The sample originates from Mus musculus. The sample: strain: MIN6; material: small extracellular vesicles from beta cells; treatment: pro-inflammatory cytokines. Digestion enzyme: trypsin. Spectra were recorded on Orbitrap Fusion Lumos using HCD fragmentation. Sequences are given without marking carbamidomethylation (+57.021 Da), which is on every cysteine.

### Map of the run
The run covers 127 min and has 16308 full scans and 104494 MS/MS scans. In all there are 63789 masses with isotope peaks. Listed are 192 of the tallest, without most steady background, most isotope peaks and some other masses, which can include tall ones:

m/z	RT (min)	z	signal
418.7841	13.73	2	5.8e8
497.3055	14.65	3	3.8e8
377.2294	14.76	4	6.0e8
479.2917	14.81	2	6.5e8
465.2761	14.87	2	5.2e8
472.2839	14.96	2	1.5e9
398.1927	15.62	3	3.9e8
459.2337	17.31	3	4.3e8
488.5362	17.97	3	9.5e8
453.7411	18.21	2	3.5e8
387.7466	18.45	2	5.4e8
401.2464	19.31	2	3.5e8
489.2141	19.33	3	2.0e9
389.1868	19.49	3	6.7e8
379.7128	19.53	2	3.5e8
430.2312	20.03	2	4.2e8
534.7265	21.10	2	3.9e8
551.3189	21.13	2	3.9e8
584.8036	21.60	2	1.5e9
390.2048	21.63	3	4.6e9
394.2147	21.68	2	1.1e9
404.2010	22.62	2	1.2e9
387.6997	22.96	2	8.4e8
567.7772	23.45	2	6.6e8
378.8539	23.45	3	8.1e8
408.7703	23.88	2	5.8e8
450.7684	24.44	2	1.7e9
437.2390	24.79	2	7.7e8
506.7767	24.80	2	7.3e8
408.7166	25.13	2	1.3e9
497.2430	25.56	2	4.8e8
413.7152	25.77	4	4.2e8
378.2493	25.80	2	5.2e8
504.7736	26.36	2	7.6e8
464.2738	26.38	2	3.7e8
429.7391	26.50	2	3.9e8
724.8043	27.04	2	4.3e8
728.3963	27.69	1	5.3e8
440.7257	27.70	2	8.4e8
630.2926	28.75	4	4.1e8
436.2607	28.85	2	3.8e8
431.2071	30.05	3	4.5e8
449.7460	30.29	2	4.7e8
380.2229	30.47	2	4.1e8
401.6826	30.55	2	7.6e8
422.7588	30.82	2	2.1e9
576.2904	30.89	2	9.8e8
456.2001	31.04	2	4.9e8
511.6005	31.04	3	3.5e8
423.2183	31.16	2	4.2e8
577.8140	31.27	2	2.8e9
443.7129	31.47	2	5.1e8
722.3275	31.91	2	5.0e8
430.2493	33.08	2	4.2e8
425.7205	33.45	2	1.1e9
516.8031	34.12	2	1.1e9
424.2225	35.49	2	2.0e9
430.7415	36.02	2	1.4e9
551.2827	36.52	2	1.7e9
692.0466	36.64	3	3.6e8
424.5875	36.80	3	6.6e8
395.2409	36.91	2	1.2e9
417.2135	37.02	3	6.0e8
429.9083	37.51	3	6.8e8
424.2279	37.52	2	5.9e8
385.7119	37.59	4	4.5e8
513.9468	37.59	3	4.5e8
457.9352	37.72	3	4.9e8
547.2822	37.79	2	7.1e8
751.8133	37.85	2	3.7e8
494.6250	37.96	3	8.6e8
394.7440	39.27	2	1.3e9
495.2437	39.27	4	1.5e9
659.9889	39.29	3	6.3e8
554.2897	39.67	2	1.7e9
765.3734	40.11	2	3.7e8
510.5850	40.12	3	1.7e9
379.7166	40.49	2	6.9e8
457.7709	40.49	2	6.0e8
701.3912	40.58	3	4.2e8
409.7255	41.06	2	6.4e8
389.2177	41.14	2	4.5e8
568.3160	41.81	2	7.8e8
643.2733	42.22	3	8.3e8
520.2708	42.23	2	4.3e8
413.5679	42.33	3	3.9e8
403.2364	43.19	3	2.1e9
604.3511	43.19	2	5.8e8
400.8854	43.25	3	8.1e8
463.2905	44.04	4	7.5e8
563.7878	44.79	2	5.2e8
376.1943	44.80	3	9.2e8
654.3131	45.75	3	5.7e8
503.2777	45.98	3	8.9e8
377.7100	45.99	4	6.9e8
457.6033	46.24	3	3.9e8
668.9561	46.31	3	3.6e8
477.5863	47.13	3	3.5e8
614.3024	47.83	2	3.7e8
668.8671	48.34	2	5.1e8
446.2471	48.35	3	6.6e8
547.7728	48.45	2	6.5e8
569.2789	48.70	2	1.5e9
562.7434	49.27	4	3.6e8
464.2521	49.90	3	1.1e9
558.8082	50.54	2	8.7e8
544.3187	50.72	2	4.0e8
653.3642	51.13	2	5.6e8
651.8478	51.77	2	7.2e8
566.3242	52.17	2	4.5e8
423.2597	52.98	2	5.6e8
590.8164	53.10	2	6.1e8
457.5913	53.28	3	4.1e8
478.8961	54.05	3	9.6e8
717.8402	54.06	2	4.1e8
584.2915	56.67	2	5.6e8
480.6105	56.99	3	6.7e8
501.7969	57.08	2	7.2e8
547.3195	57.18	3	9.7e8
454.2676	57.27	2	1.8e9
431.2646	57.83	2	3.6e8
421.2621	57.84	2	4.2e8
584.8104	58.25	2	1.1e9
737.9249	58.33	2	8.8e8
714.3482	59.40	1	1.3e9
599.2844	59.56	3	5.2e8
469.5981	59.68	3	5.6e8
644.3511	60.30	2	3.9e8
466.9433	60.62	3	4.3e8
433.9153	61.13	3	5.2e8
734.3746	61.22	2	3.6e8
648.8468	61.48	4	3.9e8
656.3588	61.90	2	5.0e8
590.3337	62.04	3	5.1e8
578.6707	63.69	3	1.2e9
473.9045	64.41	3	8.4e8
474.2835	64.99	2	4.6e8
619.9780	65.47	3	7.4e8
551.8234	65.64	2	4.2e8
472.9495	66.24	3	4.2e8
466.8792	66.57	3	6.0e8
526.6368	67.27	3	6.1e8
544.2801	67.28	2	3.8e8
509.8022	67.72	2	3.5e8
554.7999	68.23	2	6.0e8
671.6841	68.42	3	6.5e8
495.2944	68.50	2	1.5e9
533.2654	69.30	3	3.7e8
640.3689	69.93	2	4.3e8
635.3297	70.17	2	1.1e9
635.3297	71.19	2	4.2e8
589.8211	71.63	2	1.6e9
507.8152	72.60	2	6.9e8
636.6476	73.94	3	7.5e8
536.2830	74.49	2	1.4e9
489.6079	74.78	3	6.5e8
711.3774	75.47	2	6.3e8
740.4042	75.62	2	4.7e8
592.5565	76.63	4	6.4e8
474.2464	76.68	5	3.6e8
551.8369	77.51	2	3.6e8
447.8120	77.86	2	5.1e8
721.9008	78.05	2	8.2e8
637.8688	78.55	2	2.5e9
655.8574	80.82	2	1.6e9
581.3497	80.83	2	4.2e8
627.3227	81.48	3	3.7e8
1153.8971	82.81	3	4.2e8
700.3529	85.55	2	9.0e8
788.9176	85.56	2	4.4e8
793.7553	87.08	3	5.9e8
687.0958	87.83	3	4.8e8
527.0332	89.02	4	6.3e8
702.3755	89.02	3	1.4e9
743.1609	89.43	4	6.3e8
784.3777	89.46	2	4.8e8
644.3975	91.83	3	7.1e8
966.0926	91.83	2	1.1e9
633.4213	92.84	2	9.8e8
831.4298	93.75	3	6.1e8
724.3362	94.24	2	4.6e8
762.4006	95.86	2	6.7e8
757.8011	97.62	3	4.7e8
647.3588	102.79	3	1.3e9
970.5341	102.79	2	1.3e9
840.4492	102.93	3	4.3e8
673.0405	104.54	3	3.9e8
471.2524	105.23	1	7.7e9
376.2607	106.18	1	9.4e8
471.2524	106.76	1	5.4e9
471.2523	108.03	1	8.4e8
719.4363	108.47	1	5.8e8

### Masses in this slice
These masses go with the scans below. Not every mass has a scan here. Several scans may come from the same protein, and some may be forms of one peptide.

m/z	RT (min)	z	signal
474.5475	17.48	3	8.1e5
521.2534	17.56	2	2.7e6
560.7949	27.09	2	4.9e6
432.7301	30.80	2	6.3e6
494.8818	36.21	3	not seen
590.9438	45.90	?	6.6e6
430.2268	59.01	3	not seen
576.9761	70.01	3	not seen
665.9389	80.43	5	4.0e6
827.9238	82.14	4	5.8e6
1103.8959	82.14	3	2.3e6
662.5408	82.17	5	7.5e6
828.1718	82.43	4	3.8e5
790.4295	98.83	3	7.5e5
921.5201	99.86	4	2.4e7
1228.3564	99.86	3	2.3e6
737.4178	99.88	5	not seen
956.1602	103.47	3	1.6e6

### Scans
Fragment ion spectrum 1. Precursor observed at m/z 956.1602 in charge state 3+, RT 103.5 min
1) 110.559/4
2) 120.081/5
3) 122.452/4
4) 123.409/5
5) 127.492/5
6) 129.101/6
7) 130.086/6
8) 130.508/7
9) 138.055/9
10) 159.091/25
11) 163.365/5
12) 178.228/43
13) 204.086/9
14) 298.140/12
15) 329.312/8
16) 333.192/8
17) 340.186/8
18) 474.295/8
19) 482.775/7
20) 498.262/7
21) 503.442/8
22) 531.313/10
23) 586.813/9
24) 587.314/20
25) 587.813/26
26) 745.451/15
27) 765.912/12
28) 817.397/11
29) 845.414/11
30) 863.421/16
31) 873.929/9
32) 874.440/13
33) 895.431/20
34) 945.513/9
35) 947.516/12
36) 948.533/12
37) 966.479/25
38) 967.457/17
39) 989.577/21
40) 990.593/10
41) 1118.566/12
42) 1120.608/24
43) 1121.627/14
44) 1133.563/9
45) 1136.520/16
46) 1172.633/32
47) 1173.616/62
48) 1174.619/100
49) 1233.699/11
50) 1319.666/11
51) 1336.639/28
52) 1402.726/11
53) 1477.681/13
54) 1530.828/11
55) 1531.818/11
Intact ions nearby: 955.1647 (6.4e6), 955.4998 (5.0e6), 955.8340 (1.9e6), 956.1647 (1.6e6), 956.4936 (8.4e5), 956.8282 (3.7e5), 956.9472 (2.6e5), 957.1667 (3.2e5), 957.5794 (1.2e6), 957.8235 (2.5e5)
Best match: KGGSGFSEITGDLSPAELMMLTIGDVIK
How sure: 90%
From: Isoform 2 of Elongator complex protein 3 (Elp3, Q9CZX0-2)
Interpreted peaks:
y4+ 474.295
y5+ 531.313
y7+ 745.451
y9+ 989.577
y10+ 1120.608
y11+ 1233.699
y14+ 1530.828
y14++ 765.912
b9+ 863.421
b12+ 1136.520
b14+ 1336.639
b17++ 817.397
b18++ 873.929
y1-H2O+ 129.101
y1-NH3+ 130.086
b9-H2O+ 845.414
internal PAE 298.140
F immonium 120.081
y14+ iso1 1531.818

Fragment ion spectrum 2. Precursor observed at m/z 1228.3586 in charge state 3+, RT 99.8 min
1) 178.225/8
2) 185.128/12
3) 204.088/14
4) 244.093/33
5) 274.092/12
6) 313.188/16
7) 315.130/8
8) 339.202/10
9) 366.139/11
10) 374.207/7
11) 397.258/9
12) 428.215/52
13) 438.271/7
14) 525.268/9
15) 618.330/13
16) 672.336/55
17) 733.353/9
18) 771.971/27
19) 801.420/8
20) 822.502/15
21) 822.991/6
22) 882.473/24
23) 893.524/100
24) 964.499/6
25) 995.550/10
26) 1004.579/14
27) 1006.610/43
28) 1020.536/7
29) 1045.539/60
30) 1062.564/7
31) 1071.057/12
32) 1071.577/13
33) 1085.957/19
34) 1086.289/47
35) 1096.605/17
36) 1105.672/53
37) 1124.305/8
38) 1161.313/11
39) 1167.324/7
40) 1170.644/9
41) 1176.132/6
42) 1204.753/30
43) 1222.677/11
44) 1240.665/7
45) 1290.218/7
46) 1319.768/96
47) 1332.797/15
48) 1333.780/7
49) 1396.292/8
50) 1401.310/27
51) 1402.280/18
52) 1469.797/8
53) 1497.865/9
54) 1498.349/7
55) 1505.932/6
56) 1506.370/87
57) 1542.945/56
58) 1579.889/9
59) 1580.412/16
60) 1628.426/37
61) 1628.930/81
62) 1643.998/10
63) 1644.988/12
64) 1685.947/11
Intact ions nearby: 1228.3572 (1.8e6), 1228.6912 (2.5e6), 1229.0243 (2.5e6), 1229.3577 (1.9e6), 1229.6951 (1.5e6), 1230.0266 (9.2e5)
Best match: LAQDPFPLYPGELLEKDITPLQVVLPNTALHLK
How sure: 90%
From: Major vault protein (Mvp, Q9EQK5)
Interpreted peaks:
y3+ 397.258
y8+ 893.524
y9+ 1006.610
y10+ 1105.672
y11+ 1204.753
y12+ 1332.797
y14+ 1542.945
y14++ 771.971
y15+ 1643.998
y15++ 822.502
y24++ 1319.768
y25++ 1401.310
y27++ 1506.370
y28++ 1579.889
y29++ 1628.426
y30++ 1685.947
b2+ 185.128
b3+ 313.188
b4+ 428.215
b5+ 525.268
b6+ 672.336
b8+ 882.473
b9+ 1045.539
b18++ 1020.536
b19++ 1071.057
b21++ 1176.132
y27-NH3++ 1497.865
b19-NH3++ 1062.564
precursor-NH3+++ 1222.677
internal QD 244.093
internal AQD 315.130
internal PLQ 339.202
internal PLY 374.207
internal PLQV 438.271
internal PFPLY 618.330
y29++ iso1 1628.930
y15+ iso1 1644.988

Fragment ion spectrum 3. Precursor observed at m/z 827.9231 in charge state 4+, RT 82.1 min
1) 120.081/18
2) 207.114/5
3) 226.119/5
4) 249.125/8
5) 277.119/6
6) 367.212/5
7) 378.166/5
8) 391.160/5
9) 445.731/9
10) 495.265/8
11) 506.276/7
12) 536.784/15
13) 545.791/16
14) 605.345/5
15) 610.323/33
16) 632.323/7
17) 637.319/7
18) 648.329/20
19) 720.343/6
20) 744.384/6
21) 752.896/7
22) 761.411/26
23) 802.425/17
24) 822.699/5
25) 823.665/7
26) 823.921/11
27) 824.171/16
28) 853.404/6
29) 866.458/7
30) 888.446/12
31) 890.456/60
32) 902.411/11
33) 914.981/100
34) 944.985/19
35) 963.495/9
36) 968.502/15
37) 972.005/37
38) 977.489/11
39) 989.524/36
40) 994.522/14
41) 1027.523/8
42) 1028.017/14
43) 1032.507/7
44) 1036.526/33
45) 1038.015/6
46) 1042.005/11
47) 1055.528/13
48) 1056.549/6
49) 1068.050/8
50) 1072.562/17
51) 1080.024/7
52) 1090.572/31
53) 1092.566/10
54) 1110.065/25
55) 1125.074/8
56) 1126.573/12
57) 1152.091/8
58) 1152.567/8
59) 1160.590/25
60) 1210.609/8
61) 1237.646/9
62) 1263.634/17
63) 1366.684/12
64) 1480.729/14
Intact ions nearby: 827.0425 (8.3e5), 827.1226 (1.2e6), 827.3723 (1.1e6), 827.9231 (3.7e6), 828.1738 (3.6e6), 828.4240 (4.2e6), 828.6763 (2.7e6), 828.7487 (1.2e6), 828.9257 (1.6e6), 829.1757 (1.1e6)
Best match: ARFSWIEVTFENPQVQIHASPEHVVMTR
How sure: 99%
Interpreted peaks:
y4+ 506.276
y5+ 605.345
y8+ 968.502
y9+ 1055.528
y10+ 1126.573
y11+ 1263.634
y11++ 632.323
y13++ 752.896
y14++ 802.425
y15++ 866.458
y16++ 914.981
y16+++ 610.323
y17++ 972.005
y18++ 1036.526
y19++ 1110.065
y20++ 1160.590
b5+ 648.329
b6+ 761.411
b7+ 890.456
b7++ 445.731
b8+ 989.524
b8++ 495.265
b9+ 1090.572
b9++ 545.791
b10+ 1237.646
b11+ 1366.684
b12+ 1480.729
y17-NH3++ 963.495
y18-H2O++ 1027.523
y18-NH3++ 1028.017
b6-NH3+ 744.384
b9-H2O+ 1072.562
b9-H2O++ 536.784
b21-H2O++ 1210.609
precursor-NH3++++ 823.665
internal PQ 226.119
internal TF 249.125
internal FE 277.119
internal TFE 378.166
internal FEN 391.160
F immonium 120.081
precursor-NH3++++ iso1 823.921
precursor-NH3++++ iso2 824.171

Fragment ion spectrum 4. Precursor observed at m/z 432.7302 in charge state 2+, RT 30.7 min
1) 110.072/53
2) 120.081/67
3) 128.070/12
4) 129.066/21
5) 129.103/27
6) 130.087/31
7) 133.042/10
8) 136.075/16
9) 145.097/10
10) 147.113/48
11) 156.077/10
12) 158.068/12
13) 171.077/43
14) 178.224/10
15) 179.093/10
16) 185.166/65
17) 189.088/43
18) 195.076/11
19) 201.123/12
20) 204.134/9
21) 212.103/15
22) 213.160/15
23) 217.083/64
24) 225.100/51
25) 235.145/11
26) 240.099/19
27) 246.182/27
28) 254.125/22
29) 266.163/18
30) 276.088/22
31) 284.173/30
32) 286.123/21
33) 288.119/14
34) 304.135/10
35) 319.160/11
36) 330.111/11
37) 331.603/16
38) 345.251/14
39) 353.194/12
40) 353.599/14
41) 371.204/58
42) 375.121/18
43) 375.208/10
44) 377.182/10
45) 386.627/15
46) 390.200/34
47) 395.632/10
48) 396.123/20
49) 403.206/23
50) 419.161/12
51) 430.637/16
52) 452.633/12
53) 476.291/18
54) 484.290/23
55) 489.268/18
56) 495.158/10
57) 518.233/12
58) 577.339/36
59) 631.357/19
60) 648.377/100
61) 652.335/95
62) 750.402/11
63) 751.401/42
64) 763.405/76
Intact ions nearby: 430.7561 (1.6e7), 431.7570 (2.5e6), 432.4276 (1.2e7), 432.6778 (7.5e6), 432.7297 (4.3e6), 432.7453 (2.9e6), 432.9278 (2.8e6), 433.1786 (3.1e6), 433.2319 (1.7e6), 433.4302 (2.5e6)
Best match: TDATMVVK
How sure: 99%
Interpreted peaks:
y1+ 147.113
y2+ 246.182
y3+ 345.251
y4+ 476.291
y5+ 577.339
y6+ 648.377
y7+ 763.405
b2+ 217.083
b3+ 288.119
y1-H2O+ 129.103
y1-NH3+ 130.087
y6-NH3+ 631.357
a2+ 189.088
internal ATM-H2O 286.123
internal ATM 304.135
internal DATM 419.161

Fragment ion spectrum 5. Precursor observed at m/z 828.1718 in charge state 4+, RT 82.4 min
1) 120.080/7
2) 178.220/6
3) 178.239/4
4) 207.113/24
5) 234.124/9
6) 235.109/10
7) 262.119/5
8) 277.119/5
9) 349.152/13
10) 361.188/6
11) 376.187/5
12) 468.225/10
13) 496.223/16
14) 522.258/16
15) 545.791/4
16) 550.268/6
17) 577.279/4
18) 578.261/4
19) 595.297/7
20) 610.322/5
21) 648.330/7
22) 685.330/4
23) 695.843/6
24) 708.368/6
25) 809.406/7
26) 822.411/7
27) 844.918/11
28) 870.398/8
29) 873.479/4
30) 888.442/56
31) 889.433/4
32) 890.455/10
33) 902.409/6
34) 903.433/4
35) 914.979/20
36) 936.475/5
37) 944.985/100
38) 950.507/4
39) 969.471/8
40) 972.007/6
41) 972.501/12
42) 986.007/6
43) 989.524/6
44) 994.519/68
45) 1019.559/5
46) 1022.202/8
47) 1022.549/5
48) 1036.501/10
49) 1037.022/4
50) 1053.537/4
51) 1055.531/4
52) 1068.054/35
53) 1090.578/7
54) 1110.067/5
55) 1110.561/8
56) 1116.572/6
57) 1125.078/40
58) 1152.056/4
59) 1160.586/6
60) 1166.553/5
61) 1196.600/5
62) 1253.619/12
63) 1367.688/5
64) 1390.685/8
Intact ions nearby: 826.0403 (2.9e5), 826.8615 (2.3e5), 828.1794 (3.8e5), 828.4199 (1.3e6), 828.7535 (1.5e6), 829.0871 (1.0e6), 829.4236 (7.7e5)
Best match: ARFSWIEVTFENPQVQIHASPEHVVMTR as its M+1 isotope
How sure: 45%
Other possibilities: ARFSWIEVTFEN(+0.98)PQVQIHASPEHVVMTR (prob. 40%); something else (prob. 15%)
The 1 Da shift has two readings: isotope or deamidation.
Interpreted peaks, assuming the first:
y9+ 1055.531
y10+++ 376.187
y16++ 914.979
y16+++ 610.322
y17++ 972.007
y19++ 1110.067
y20++ 1160.586
b5+ 648.330
b7+ 890.455
b8+ 989.524
b9+ 1090.578
b9++ 545.791
y20-NH3++ 1152.056
b8-NH3+ 972.501
b14-NH3++ 844.918
F immonium 120.080
y19++ iso1 1110.561

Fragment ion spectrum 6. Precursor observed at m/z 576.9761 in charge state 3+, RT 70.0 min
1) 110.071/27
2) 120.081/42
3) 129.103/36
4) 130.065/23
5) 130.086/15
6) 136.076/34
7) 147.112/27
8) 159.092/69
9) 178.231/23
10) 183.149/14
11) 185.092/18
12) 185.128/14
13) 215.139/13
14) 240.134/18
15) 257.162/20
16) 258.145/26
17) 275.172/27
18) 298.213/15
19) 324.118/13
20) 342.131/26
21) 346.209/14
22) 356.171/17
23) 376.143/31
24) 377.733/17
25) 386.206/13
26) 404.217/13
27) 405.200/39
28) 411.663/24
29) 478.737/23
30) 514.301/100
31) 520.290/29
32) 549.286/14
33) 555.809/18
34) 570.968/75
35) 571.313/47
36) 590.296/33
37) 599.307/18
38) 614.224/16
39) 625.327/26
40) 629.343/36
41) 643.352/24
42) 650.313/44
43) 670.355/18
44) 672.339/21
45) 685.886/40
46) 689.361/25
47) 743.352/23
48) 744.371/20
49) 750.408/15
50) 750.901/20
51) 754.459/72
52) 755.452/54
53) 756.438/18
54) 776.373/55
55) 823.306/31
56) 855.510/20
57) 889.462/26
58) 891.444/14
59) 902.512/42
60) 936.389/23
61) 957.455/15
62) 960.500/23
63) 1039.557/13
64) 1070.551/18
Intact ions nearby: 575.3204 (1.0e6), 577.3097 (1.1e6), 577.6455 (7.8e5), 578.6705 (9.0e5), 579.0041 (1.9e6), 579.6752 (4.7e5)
Best match: QTELFAHFIQPAAQK
How sure: 99%
From: SWI/SNF-related matrix-associated actin-dependent regulator of chromatin subfamily A member 5 (Smarca5, Q91ZW3)
Interpreted peaks:
y1+ 147.112
y2+ 275.172
y3+ 346.209
y5+ 514.301
y8+ 902.512
y9++ 520.290
y10++ 555.809
y11++ 629.343
y12++ 685.886
y13++ 750.408
y1-H2O+ 129.103
y1-NH3+ 130.086
y2-H2O+ 257.162
y2-NH3+ 258.145
y6-NH3+ 625.327
b3-NH3+ 342.131
b6-H2O+ 672.339
b7-H2O++ 405.200
b8-NH3+ 957.455
b8-H2O++ 478.737
b10-H2O++ 599.307
precursor-H2O+++ 570.968
internal PAA 240.134
internal FAH 356.171
H immonium 110.071
F immonium 120.081

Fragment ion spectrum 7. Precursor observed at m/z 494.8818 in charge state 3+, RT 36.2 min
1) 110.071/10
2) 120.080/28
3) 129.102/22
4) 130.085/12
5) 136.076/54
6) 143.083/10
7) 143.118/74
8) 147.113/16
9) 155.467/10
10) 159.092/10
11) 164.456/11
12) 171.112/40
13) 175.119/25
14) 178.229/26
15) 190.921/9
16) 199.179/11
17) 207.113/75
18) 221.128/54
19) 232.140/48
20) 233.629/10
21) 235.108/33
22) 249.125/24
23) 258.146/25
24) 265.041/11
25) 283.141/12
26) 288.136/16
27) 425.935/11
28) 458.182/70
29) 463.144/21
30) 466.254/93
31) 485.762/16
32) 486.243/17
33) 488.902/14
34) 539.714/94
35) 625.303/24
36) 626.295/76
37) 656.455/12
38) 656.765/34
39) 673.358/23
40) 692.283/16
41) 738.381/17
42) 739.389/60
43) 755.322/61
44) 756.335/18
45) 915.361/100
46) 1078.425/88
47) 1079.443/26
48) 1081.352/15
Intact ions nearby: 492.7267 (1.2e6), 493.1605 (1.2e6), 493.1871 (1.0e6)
Best match: VASFYCECPHGR
How sure: 99%
From: Neurogenic locus notch homolog protein 1 (Notch1, Q01705)
Interpreted peaks:
y1+ 175.119
y2+ 232.140
y4+ 466.254
y4++ 233.629
y5+ 626.295
y6+ 755.322
y7+ 915.361
y7++ 458.182
y8+ 1078.425
y8++ 539.714
y10++ 656.765
y11++ 692.283
b2+ 171.112
b3+ 258.146
a2+ 143.118
internal SF-CO 207.113
internal SF 235.108
H immonium 110.071
F immonium 120.080
Y immonium 136.076

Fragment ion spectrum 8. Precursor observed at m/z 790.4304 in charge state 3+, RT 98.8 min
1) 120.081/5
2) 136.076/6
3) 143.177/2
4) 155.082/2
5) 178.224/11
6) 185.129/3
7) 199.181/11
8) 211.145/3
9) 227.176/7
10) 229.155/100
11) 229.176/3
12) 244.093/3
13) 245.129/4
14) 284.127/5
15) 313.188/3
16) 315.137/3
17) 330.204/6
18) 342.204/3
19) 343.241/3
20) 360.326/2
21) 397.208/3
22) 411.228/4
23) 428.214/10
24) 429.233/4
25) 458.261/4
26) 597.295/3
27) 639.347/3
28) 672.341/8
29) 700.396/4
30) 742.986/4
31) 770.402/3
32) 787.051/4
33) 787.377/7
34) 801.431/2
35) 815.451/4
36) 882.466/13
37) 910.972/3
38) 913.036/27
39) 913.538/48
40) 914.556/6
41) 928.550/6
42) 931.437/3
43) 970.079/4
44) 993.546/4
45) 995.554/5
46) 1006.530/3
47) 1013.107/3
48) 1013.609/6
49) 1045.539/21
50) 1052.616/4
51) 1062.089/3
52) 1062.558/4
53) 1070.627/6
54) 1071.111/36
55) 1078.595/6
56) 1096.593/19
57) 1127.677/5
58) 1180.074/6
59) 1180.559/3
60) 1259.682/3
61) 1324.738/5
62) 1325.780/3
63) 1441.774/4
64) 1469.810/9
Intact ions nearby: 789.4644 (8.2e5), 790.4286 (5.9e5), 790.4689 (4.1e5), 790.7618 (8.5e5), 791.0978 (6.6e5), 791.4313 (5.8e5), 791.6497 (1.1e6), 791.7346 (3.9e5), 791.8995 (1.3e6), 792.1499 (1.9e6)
Compared with scan 2, the neutral mass is about 1313.78 Da lighter. Shared peaks include scan 2's b2+, b3+, b4+, b6+, b8+ and b9+. Shifted by that mass: scan 2's y14+ to 229.155 (y2+ here), y15+ to 330.204 (y3+ here).
Best match: LAQDPFPLYPGELLEKDITPL
How sure: 99%
From: Major vault protein (Mvp, Q9EQK5)
Interpreted peaks:
y2+ 229.155
y3+ 330.204
y7+ 815.451
y12+ 1324.738
b2+ 185.129
b3+ 313.188
b4+ 428.214
b6+ 672.341
b8+ 882.466
b9+ 1045.539
y2-H2O+ 211.145
b19-NH3++ 1062.558
internal PGE 284.127
internal PGEL 397.208
internal KDIT 458.261
F immonium 120.081
Y immonium 136.076

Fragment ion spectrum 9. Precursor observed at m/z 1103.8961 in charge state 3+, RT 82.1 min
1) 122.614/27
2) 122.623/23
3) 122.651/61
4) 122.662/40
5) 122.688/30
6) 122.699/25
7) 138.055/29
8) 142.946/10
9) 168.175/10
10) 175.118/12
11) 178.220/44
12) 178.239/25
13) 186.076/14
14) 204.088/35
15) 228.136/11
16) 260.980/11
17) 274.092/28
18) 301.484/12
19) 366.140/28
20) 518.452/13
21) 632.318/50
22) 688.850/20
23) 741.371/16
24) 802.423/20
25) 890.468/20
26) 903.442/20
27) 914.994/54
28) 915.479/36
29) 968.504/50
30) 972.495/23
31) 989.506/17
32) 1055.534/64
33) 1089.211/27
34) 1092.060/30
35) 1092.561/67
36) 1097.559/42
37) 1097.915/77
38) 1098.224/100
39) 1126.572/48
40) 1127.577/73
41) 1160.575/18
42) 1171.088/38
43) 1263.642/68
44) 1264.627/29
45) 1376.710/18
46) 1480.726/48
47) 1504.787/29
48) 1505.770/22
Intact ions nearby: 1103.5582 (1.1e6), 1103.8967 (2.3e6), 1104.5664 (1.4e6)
Best match: ARFSWIEVTFENPQVQIHASPEHVVMTR as its M+1 isotope
How sure: 90%
Interpreted peaks:
y1+ 175.118
y8+ 968.504
y9+ 1055.534
y10+ 1126.572
y11+ 1263.642
y11++ 632.318
y12+ 1376.710
y12++ 688.850
y13+ 1504.787
y14++ 802.423
y16++ 914.994
y20++ 1160.575
b7+ 890.468
b8+ 989.506
b12+ 1480.726
b18++ 1092.060
b19++ 1127.577
b20++ 1171.088
b8-NH3+ 972.495
precursor-H2O+++ 1097.559
internal QV 228.136
b18++ iso1 1092.561

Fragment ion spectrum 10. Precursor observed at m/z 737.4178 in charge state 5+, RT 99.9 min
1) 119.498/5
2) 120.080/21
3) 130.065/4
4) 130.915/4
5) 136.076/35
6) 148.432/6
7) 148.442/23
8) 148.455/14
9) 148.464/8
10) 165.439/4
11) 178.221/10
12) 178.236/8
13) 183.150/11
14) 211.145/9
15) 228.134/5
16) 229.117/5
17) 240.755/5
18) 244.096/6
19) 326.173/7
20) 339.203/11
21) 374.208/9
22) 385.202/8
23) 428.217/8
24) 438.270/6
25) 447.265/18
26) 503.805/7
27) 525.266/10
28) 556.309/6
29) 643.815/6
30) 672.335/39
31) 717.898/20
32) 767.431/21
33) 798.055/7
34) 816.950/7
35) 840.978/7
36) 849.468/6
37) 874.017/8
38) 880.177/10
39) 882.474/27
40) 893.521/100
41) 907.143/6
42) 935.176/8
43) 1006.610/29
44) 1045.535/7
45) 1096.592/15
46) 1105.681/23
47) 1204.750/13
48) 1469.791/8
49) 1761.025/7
Same neutral mass as scan 2, at another charge and at about the same time. Recurring here: that scan's b5+, b6+, b8+, b9+, y8+, y9+, y10+ and y11+.
Best match: LAQDPFPLYPGELLEKDITPLQVVLPNTALHLK
How sure: 90%
From: Major vault protein (Mvp, Q9EQK5)
Interpreted peaks:
y8+ 893.521
y8++ 447.265
y9+ 1006.610
y9++ 503.805
y10+ 1105.681
y11+ 1204.750
y24+++ 880.177
b4+ 428.217
b5+ 525.266
b6+ 672.335
b8+ 882.474
b9+ 1045.535
internal PL-CO 183.150
internal PL 211.145
internal QV 228.134
internal DI 229.117
internal QD 244.096
internal PLQ 339.203
internal PLY 374.208
internal PLQV 438.270
F immonium 120.080
Y immonium 136.076

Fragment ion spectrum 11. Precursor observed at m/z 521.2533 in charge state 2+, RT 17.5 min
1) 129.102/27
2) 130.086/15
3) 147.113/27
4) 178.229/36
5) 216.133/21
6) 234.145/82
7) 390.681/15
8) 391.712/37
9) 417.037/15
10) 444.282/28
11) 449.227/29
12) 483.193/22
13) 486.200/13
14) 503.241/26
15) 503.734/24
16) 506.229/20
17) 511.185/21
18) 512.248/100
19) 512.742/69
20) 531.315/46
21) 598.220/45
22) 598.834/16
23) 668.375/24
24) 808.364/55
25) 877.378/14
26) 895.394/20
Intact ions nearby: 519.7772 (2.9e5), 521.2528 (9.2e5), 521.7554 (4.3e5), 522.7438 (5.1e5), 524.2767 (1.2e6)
Best match: GSDNHSPISK
How sure: 99%
Interpreted peaks:
y1+ 147.113
y2+ 234.145
y4+ 444.282
y5+ 531.315
y6+ 668.375
y7++ 391.712
y8++ 449.227
b5+ 511.185
b6+ 598.220
b8+ 808.364
b9+ 895.394
y1-H2O+ 129.102
y1-NH3+ 130.086
y2-H2O+ 216.133
b9-H2O+ 877.378
a5+ 483.193
precursor-H2O++ 512.248
precursor-NH3++ 512.742

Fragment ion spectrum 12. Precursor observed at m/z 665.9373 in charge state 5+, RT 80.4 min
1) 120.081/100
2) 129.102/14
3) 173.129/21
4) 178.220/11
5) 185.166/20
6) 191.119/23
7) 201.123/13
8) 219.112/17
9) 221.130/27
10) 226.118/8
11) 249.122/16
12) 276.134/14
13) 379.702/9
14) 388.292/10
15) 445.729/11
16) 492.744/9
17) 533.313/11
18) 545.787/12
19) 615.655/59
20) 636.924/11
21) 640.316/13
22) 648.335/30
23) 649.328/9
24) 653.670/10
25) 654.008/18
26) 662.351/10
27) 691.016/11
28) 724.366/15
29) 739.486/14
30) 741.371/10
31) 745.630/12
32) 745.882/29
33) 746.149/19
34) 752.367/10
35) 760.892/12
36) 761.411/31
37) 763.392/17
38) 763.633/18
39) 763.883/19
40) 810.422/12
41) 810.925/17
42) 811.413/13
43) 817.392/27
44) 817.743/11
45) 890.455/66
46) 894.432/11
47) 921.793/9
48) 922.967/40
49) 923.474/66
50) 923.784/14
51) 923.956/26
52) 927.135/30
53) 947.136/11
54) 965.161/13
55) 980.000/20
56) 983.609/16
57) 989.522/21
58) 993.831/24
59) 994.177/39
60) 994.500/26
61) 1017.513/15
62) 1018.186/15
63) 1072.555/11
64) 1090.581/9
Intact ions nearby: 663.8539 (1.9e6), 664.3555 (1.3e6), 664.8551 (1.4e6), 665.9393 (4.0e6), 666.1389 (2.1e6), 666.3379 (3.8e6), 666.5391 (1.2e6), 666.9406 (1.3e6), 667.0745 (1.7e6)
Best match: ARFSWIEVTFENPQVQIHASPEHVVM(+15.99)TR as its M+1 isotope
How sure: 55%
Other possibilities: ARFSWIEVTFEN(+0.98)PQVQIHASPEHVVM(+15.99)TR (prob. 15%); ARFSWIEVTFENPQ(+0.98)VQIHASPEHVVM(+15.99)TR (prob. 15%); something else (prob. 15%)
Interpreted peaks, assuming the first:
y6++ 379.702
y8++ 492.744
y11++ 640.316
y13++ 760.892
y14++ 810.422
y16++ 922.967
y16+++ 615.655
y17++ 980.000
y17+++ 653.670
b5+ 648.335
b6+ 761.411
b7+ 890.455
b7++ 445.729
b8+ 989.522
b9+ 1090.581
b9++ 545.787
y6-NH3+ 741.371
y13-NH3++ 752.367
b9-H2O+ 1072.555
b15-NH3++ 894.432
F immonium 120.081
y17+++ iso1 654.008
y14++ iso1 810.925
y16++ iso1 923.474

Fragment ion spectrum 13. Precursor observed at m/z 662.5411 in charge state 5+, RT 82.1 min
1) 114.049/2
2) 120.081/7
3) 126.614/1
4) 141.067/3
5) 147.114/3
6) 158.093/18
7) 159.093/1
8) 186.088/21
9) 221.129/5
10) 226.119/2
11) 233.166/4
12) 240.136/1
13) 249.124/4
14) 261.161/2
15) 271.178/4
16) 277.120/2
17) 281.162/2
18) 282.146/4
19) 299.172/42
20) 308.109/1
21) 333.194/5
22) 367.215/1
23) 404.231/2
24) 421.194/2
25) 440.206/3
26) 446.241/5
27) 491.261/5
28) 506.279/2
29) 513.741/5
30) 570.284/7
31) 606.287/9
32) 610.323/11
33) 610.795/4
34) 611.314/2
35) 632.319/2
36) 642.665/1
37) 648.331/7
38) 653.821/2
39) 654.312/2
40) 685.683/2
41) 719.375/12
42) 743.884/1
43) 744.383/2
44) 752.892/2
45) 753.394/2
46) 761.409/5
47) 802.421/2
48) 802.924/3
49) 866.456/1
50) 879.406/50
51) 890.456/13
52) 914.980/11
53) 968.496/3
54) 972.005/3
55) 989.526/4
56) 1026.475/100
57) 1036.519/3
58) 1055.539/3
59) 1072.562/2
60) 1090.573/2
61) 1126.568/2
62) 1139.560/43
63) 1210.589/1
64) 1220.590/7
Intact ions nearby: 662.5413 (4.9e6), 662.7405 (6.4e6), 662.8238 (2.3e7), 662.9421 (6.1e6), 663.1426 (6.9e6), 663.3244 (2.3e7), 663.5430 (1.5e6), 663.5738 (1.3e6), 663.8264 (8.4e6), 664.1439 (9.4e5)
The same neutral mass as scan 3, in a different charge state and at about the same time. Shared peaks include that scan's y11++, y13++, y14++, y15++, y16++, y16+++, y17++ and y18++.
Best match: ARFSWIEVTFENPQVQIHASPEHVVMTR
How sure: 99%
Interpreted peaks:
y4+ 506.279
y8+ 968.496
y9+ 1055.539
y10+ 1126.568
y11++ 632.319
y13++ 752.892
y14++ 802.421
y15++ 866.456
y16++ 914.980
y16+++ 610.323
y17++ 972.005
y18++ 1036.519
b5+ 648.331
b6+ 761.409
b7+ 890.456
b8+ 989.526
b9+ 1090.573
y1-NH3+ 158.093
y13-H2O++ 743.884
b6-NH3+ 744.383
b9-H2O+ 1072.562
F immonium 120.081
W immonium 159.093
y13++ iso1 753.394
y14++ iso1 802.924
Probable co-eluting peptide: NALFCLDSAWK (2+), giving y1+ 147.114, b2+ 186.088, b3+ 299.172, y2+ 333.194, y3+ 404.231, b4+ 446.241, y4+ 491.261, y5+ 606.287, y6+ 719.375, y7+ 879.406, y8+ 1026.475, y9+ 1139.560

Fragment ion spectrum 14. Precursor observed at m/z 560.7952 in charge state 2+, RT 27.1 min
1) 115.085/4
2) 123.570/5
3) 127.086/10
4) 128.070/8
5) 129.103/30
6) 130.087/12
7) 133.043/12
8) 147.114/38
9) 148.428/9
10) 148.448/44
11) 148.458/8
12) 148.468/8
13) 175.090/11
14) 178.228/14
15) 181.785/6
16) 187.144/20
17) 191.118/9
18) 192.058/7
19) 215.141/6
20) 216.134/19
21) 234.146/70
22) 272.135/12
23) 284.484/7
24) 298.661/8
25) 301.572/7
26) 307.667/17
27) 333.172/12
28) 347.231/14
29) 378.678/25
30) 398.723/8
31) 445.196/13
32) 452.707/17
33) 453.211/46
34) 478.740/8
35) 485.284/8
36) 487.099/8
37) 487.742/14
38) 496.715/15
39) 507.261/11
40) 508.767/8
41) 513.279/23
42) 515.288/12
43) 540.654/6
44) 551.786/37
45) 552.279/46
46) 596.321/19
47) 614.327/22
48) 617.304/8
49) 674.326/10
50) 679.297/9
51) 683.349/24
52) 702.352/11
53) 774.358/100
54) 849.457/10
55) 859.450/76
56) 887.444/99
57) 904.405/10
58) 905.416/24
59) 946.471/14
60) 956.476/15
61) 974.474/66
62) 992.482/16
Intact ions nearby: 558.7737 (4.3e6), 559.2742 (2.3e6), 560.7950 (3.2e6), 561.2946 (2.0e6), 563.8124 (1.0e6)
Best match: RDQITCISK
How sure: 99%
From: Prolow-density lipoprotein receptor-related protein 1 (Lrp1, Q91ZX7)
Interpreted peaks:
y1+ 147.114
y2+ 234.146
y3+ 347.231
y4+ 507.261
y7+ 849.457
b2+ 272.135
b4+ 513.279
b5+ 614.327
b5++ 307.667
b6+ 774.358
b7+ 887.444
b8+ 974.474
b8++ 487.742
y1-H2O+ 129.103
y1-NH3+ 130.087
y2-H2O+ 216.134
y8-H2O+ 946.471
b5-H2O+ 596.321
b5-H2O++ 298.661
b6-H2O++ 378.678
b8-H2O++ 478.740
a4+ 485.284
a7+ 859.450
precursor-H2O++ 551.786
precursor-NH3++ 552.279
internal IT-CO 187.144
internal IT 215.141
C(cam) immonium 133.043

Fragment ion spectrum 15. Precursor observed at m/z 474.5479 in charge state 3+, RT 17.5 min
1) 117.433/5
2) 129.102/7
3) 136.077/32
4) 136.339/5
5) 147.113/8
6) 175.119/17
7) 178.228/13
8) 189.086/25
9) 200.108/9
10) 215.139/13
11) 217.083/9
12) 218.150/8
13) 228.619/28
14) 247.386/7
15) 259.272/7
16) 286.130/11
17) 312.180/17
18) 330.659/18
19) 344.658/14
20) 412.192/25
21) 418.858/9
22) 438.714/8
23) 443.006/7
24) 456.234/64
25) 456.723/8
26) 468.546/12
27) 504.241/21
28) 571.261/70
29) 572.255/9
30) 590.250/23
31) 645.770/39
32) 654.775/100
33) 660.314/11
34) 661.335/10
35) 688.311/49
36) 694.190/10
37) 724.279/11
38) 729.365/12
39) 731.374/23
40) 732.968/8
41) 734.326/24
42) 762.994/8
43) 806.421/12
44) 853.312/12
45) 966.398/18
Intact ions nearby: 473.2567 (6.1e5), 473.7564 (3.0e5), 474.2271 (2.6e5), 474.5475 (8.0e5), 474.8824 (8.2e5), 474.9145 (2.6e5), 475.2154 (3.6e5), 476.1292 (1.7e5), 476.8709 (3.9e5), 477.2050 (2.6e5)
Best match: IERCEYDGSHR
How sure: 99%
From: Prolow-density lipoprotein receptor-related protein 1 (Lrp1, Q91ZX7)
Interpreted peaks:
y1+ 175.119
y2+ 312.180
y3++ 200.108
y4+ 456.234
y4++ 228.619
y5+ 571.261
y5++ 286.130
y6+ 734.326
y9++ 590.250
y10++ 654.775
b5+ 688.311
b5++ 344.658
b7+ 966.398
y10-H2O++ 645.770
a2+ 215.139
a5+ 660.314
precursor-H2O+++ 468.546
Y immonium 136.077

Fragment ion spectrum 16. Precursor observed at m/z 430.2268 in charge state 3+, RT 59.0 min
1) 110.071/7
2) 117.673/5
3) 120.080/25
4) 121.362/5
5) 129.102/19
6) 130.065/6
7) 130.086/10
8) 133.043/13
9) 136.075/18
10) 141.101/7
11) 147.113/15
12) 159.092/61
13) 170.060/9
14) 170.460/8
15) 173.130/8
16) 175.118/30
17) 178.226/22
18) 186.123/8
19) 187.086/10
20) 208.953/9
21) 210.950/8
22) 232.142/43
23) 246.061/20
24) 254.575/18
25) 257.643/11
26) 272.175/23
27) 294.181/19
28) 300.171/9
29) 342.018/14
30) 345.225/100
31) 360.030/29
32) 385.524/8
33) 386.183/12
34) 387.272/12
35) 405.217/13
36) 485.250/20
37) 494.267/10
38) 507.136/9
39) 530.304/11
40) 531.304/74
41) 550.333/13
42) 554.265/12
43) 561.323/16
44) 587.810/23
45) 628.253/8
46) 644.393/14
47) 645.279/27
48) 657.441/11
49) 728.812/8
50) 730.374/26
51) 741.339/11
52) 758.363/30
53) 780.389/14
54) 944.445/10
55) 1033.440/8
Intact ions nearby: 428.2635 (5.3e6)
Best match: NDRVCLWIGR
How sure: 99%
From: Prolow-density lipoprotein receptor-related protein 1 (Lrp1, Q91ZX7)
Interpreted peaks:
y1+ 175.118
y2+ 232.142
y3+ 345.225
y4+ 531.304
y5+ 644.393
y8++ 530.304
y9++ 587.810
b3+ 386.183
b4+ 485.250
b5+ 645.279
b6+ 758.363
b7+ 944.445
y4-NH3++ 257.643
b5-NH3+ 628.253
b6-NH3+ 741.339
a6+ 730.374
internal LW-CO 272.175
internal LW 300.171
C(cam) immonium 133.043
W immonium 159.092

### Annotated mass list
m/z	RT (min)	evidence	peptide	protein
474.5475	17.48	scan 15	IERCEYDGSHR	Lrp1
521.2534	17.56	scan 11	GSDNHSPISK	-
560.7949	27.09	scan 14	RDQITCISK	Lrp1
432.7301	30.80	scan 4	TDATMVVK	-
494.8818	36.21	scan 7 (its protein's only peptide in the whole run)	VASFYCECPHGR	Notch1 (rests on one peptide)
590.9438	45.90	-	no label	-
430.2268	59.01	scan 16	NDRVCLWIGR	Lrp1
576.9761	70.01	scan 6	QTELFAHFIQPAAQK	Smarca5
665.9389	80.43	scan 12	ARFSWIEVTFENPQVQIHASPEHVVM(+15.99)TR as its M+1 isotope (uncertain)	-
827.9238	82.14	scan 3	ARFSWIEVTFENPQVQIHASPEHVVMTR	-
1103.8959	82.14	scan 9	ARFSWIEVTFENPQVQIHASPEHVVMTR as its M+1 isotope	-
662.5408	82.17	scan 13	ARFSWIEVTFENPQVQIHASPEHVVMTR	-
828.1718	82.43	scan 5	ARFSWIEVTFENPQVQIHASPEHVVMTR as its M+1 isotope (uncertain)	-
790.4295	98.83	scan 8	LAQDPFPLYPGELLEKDITPL	Mvp
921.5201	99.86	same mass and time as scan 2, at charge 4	LAQDPFPLYPGELLEKDITPLQVVLPNTALHLK	Mvp
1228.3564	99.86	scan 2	LAQDPFPLYPGELLEKDITPLQVVLPNTALHLK	Mvp
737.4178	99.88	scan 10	LAQDPFPLYPGELLEKDITPLQVVLPNTALHLK	Mvp
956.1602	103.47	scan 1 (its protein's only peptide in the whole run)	KGGSGFSEITGDLSPAELMMLTIGDVIK	Elp3 (rests on one peptide)

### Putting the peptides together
- Scans 2, 8 and 10: 2 peptides of Major vault protein (Mvp, Q9EQK5). These scans cover residues 92-124 of its 861 residues.
- Scans 14, 15 and 16: 3 peptides of Prolow-density lipoprotein receptor-related protein 1 (Lrp1, Q91ZX7). These scans cover residues 36-44, 2402-2412 and 3706-3715 of its 4545 residues.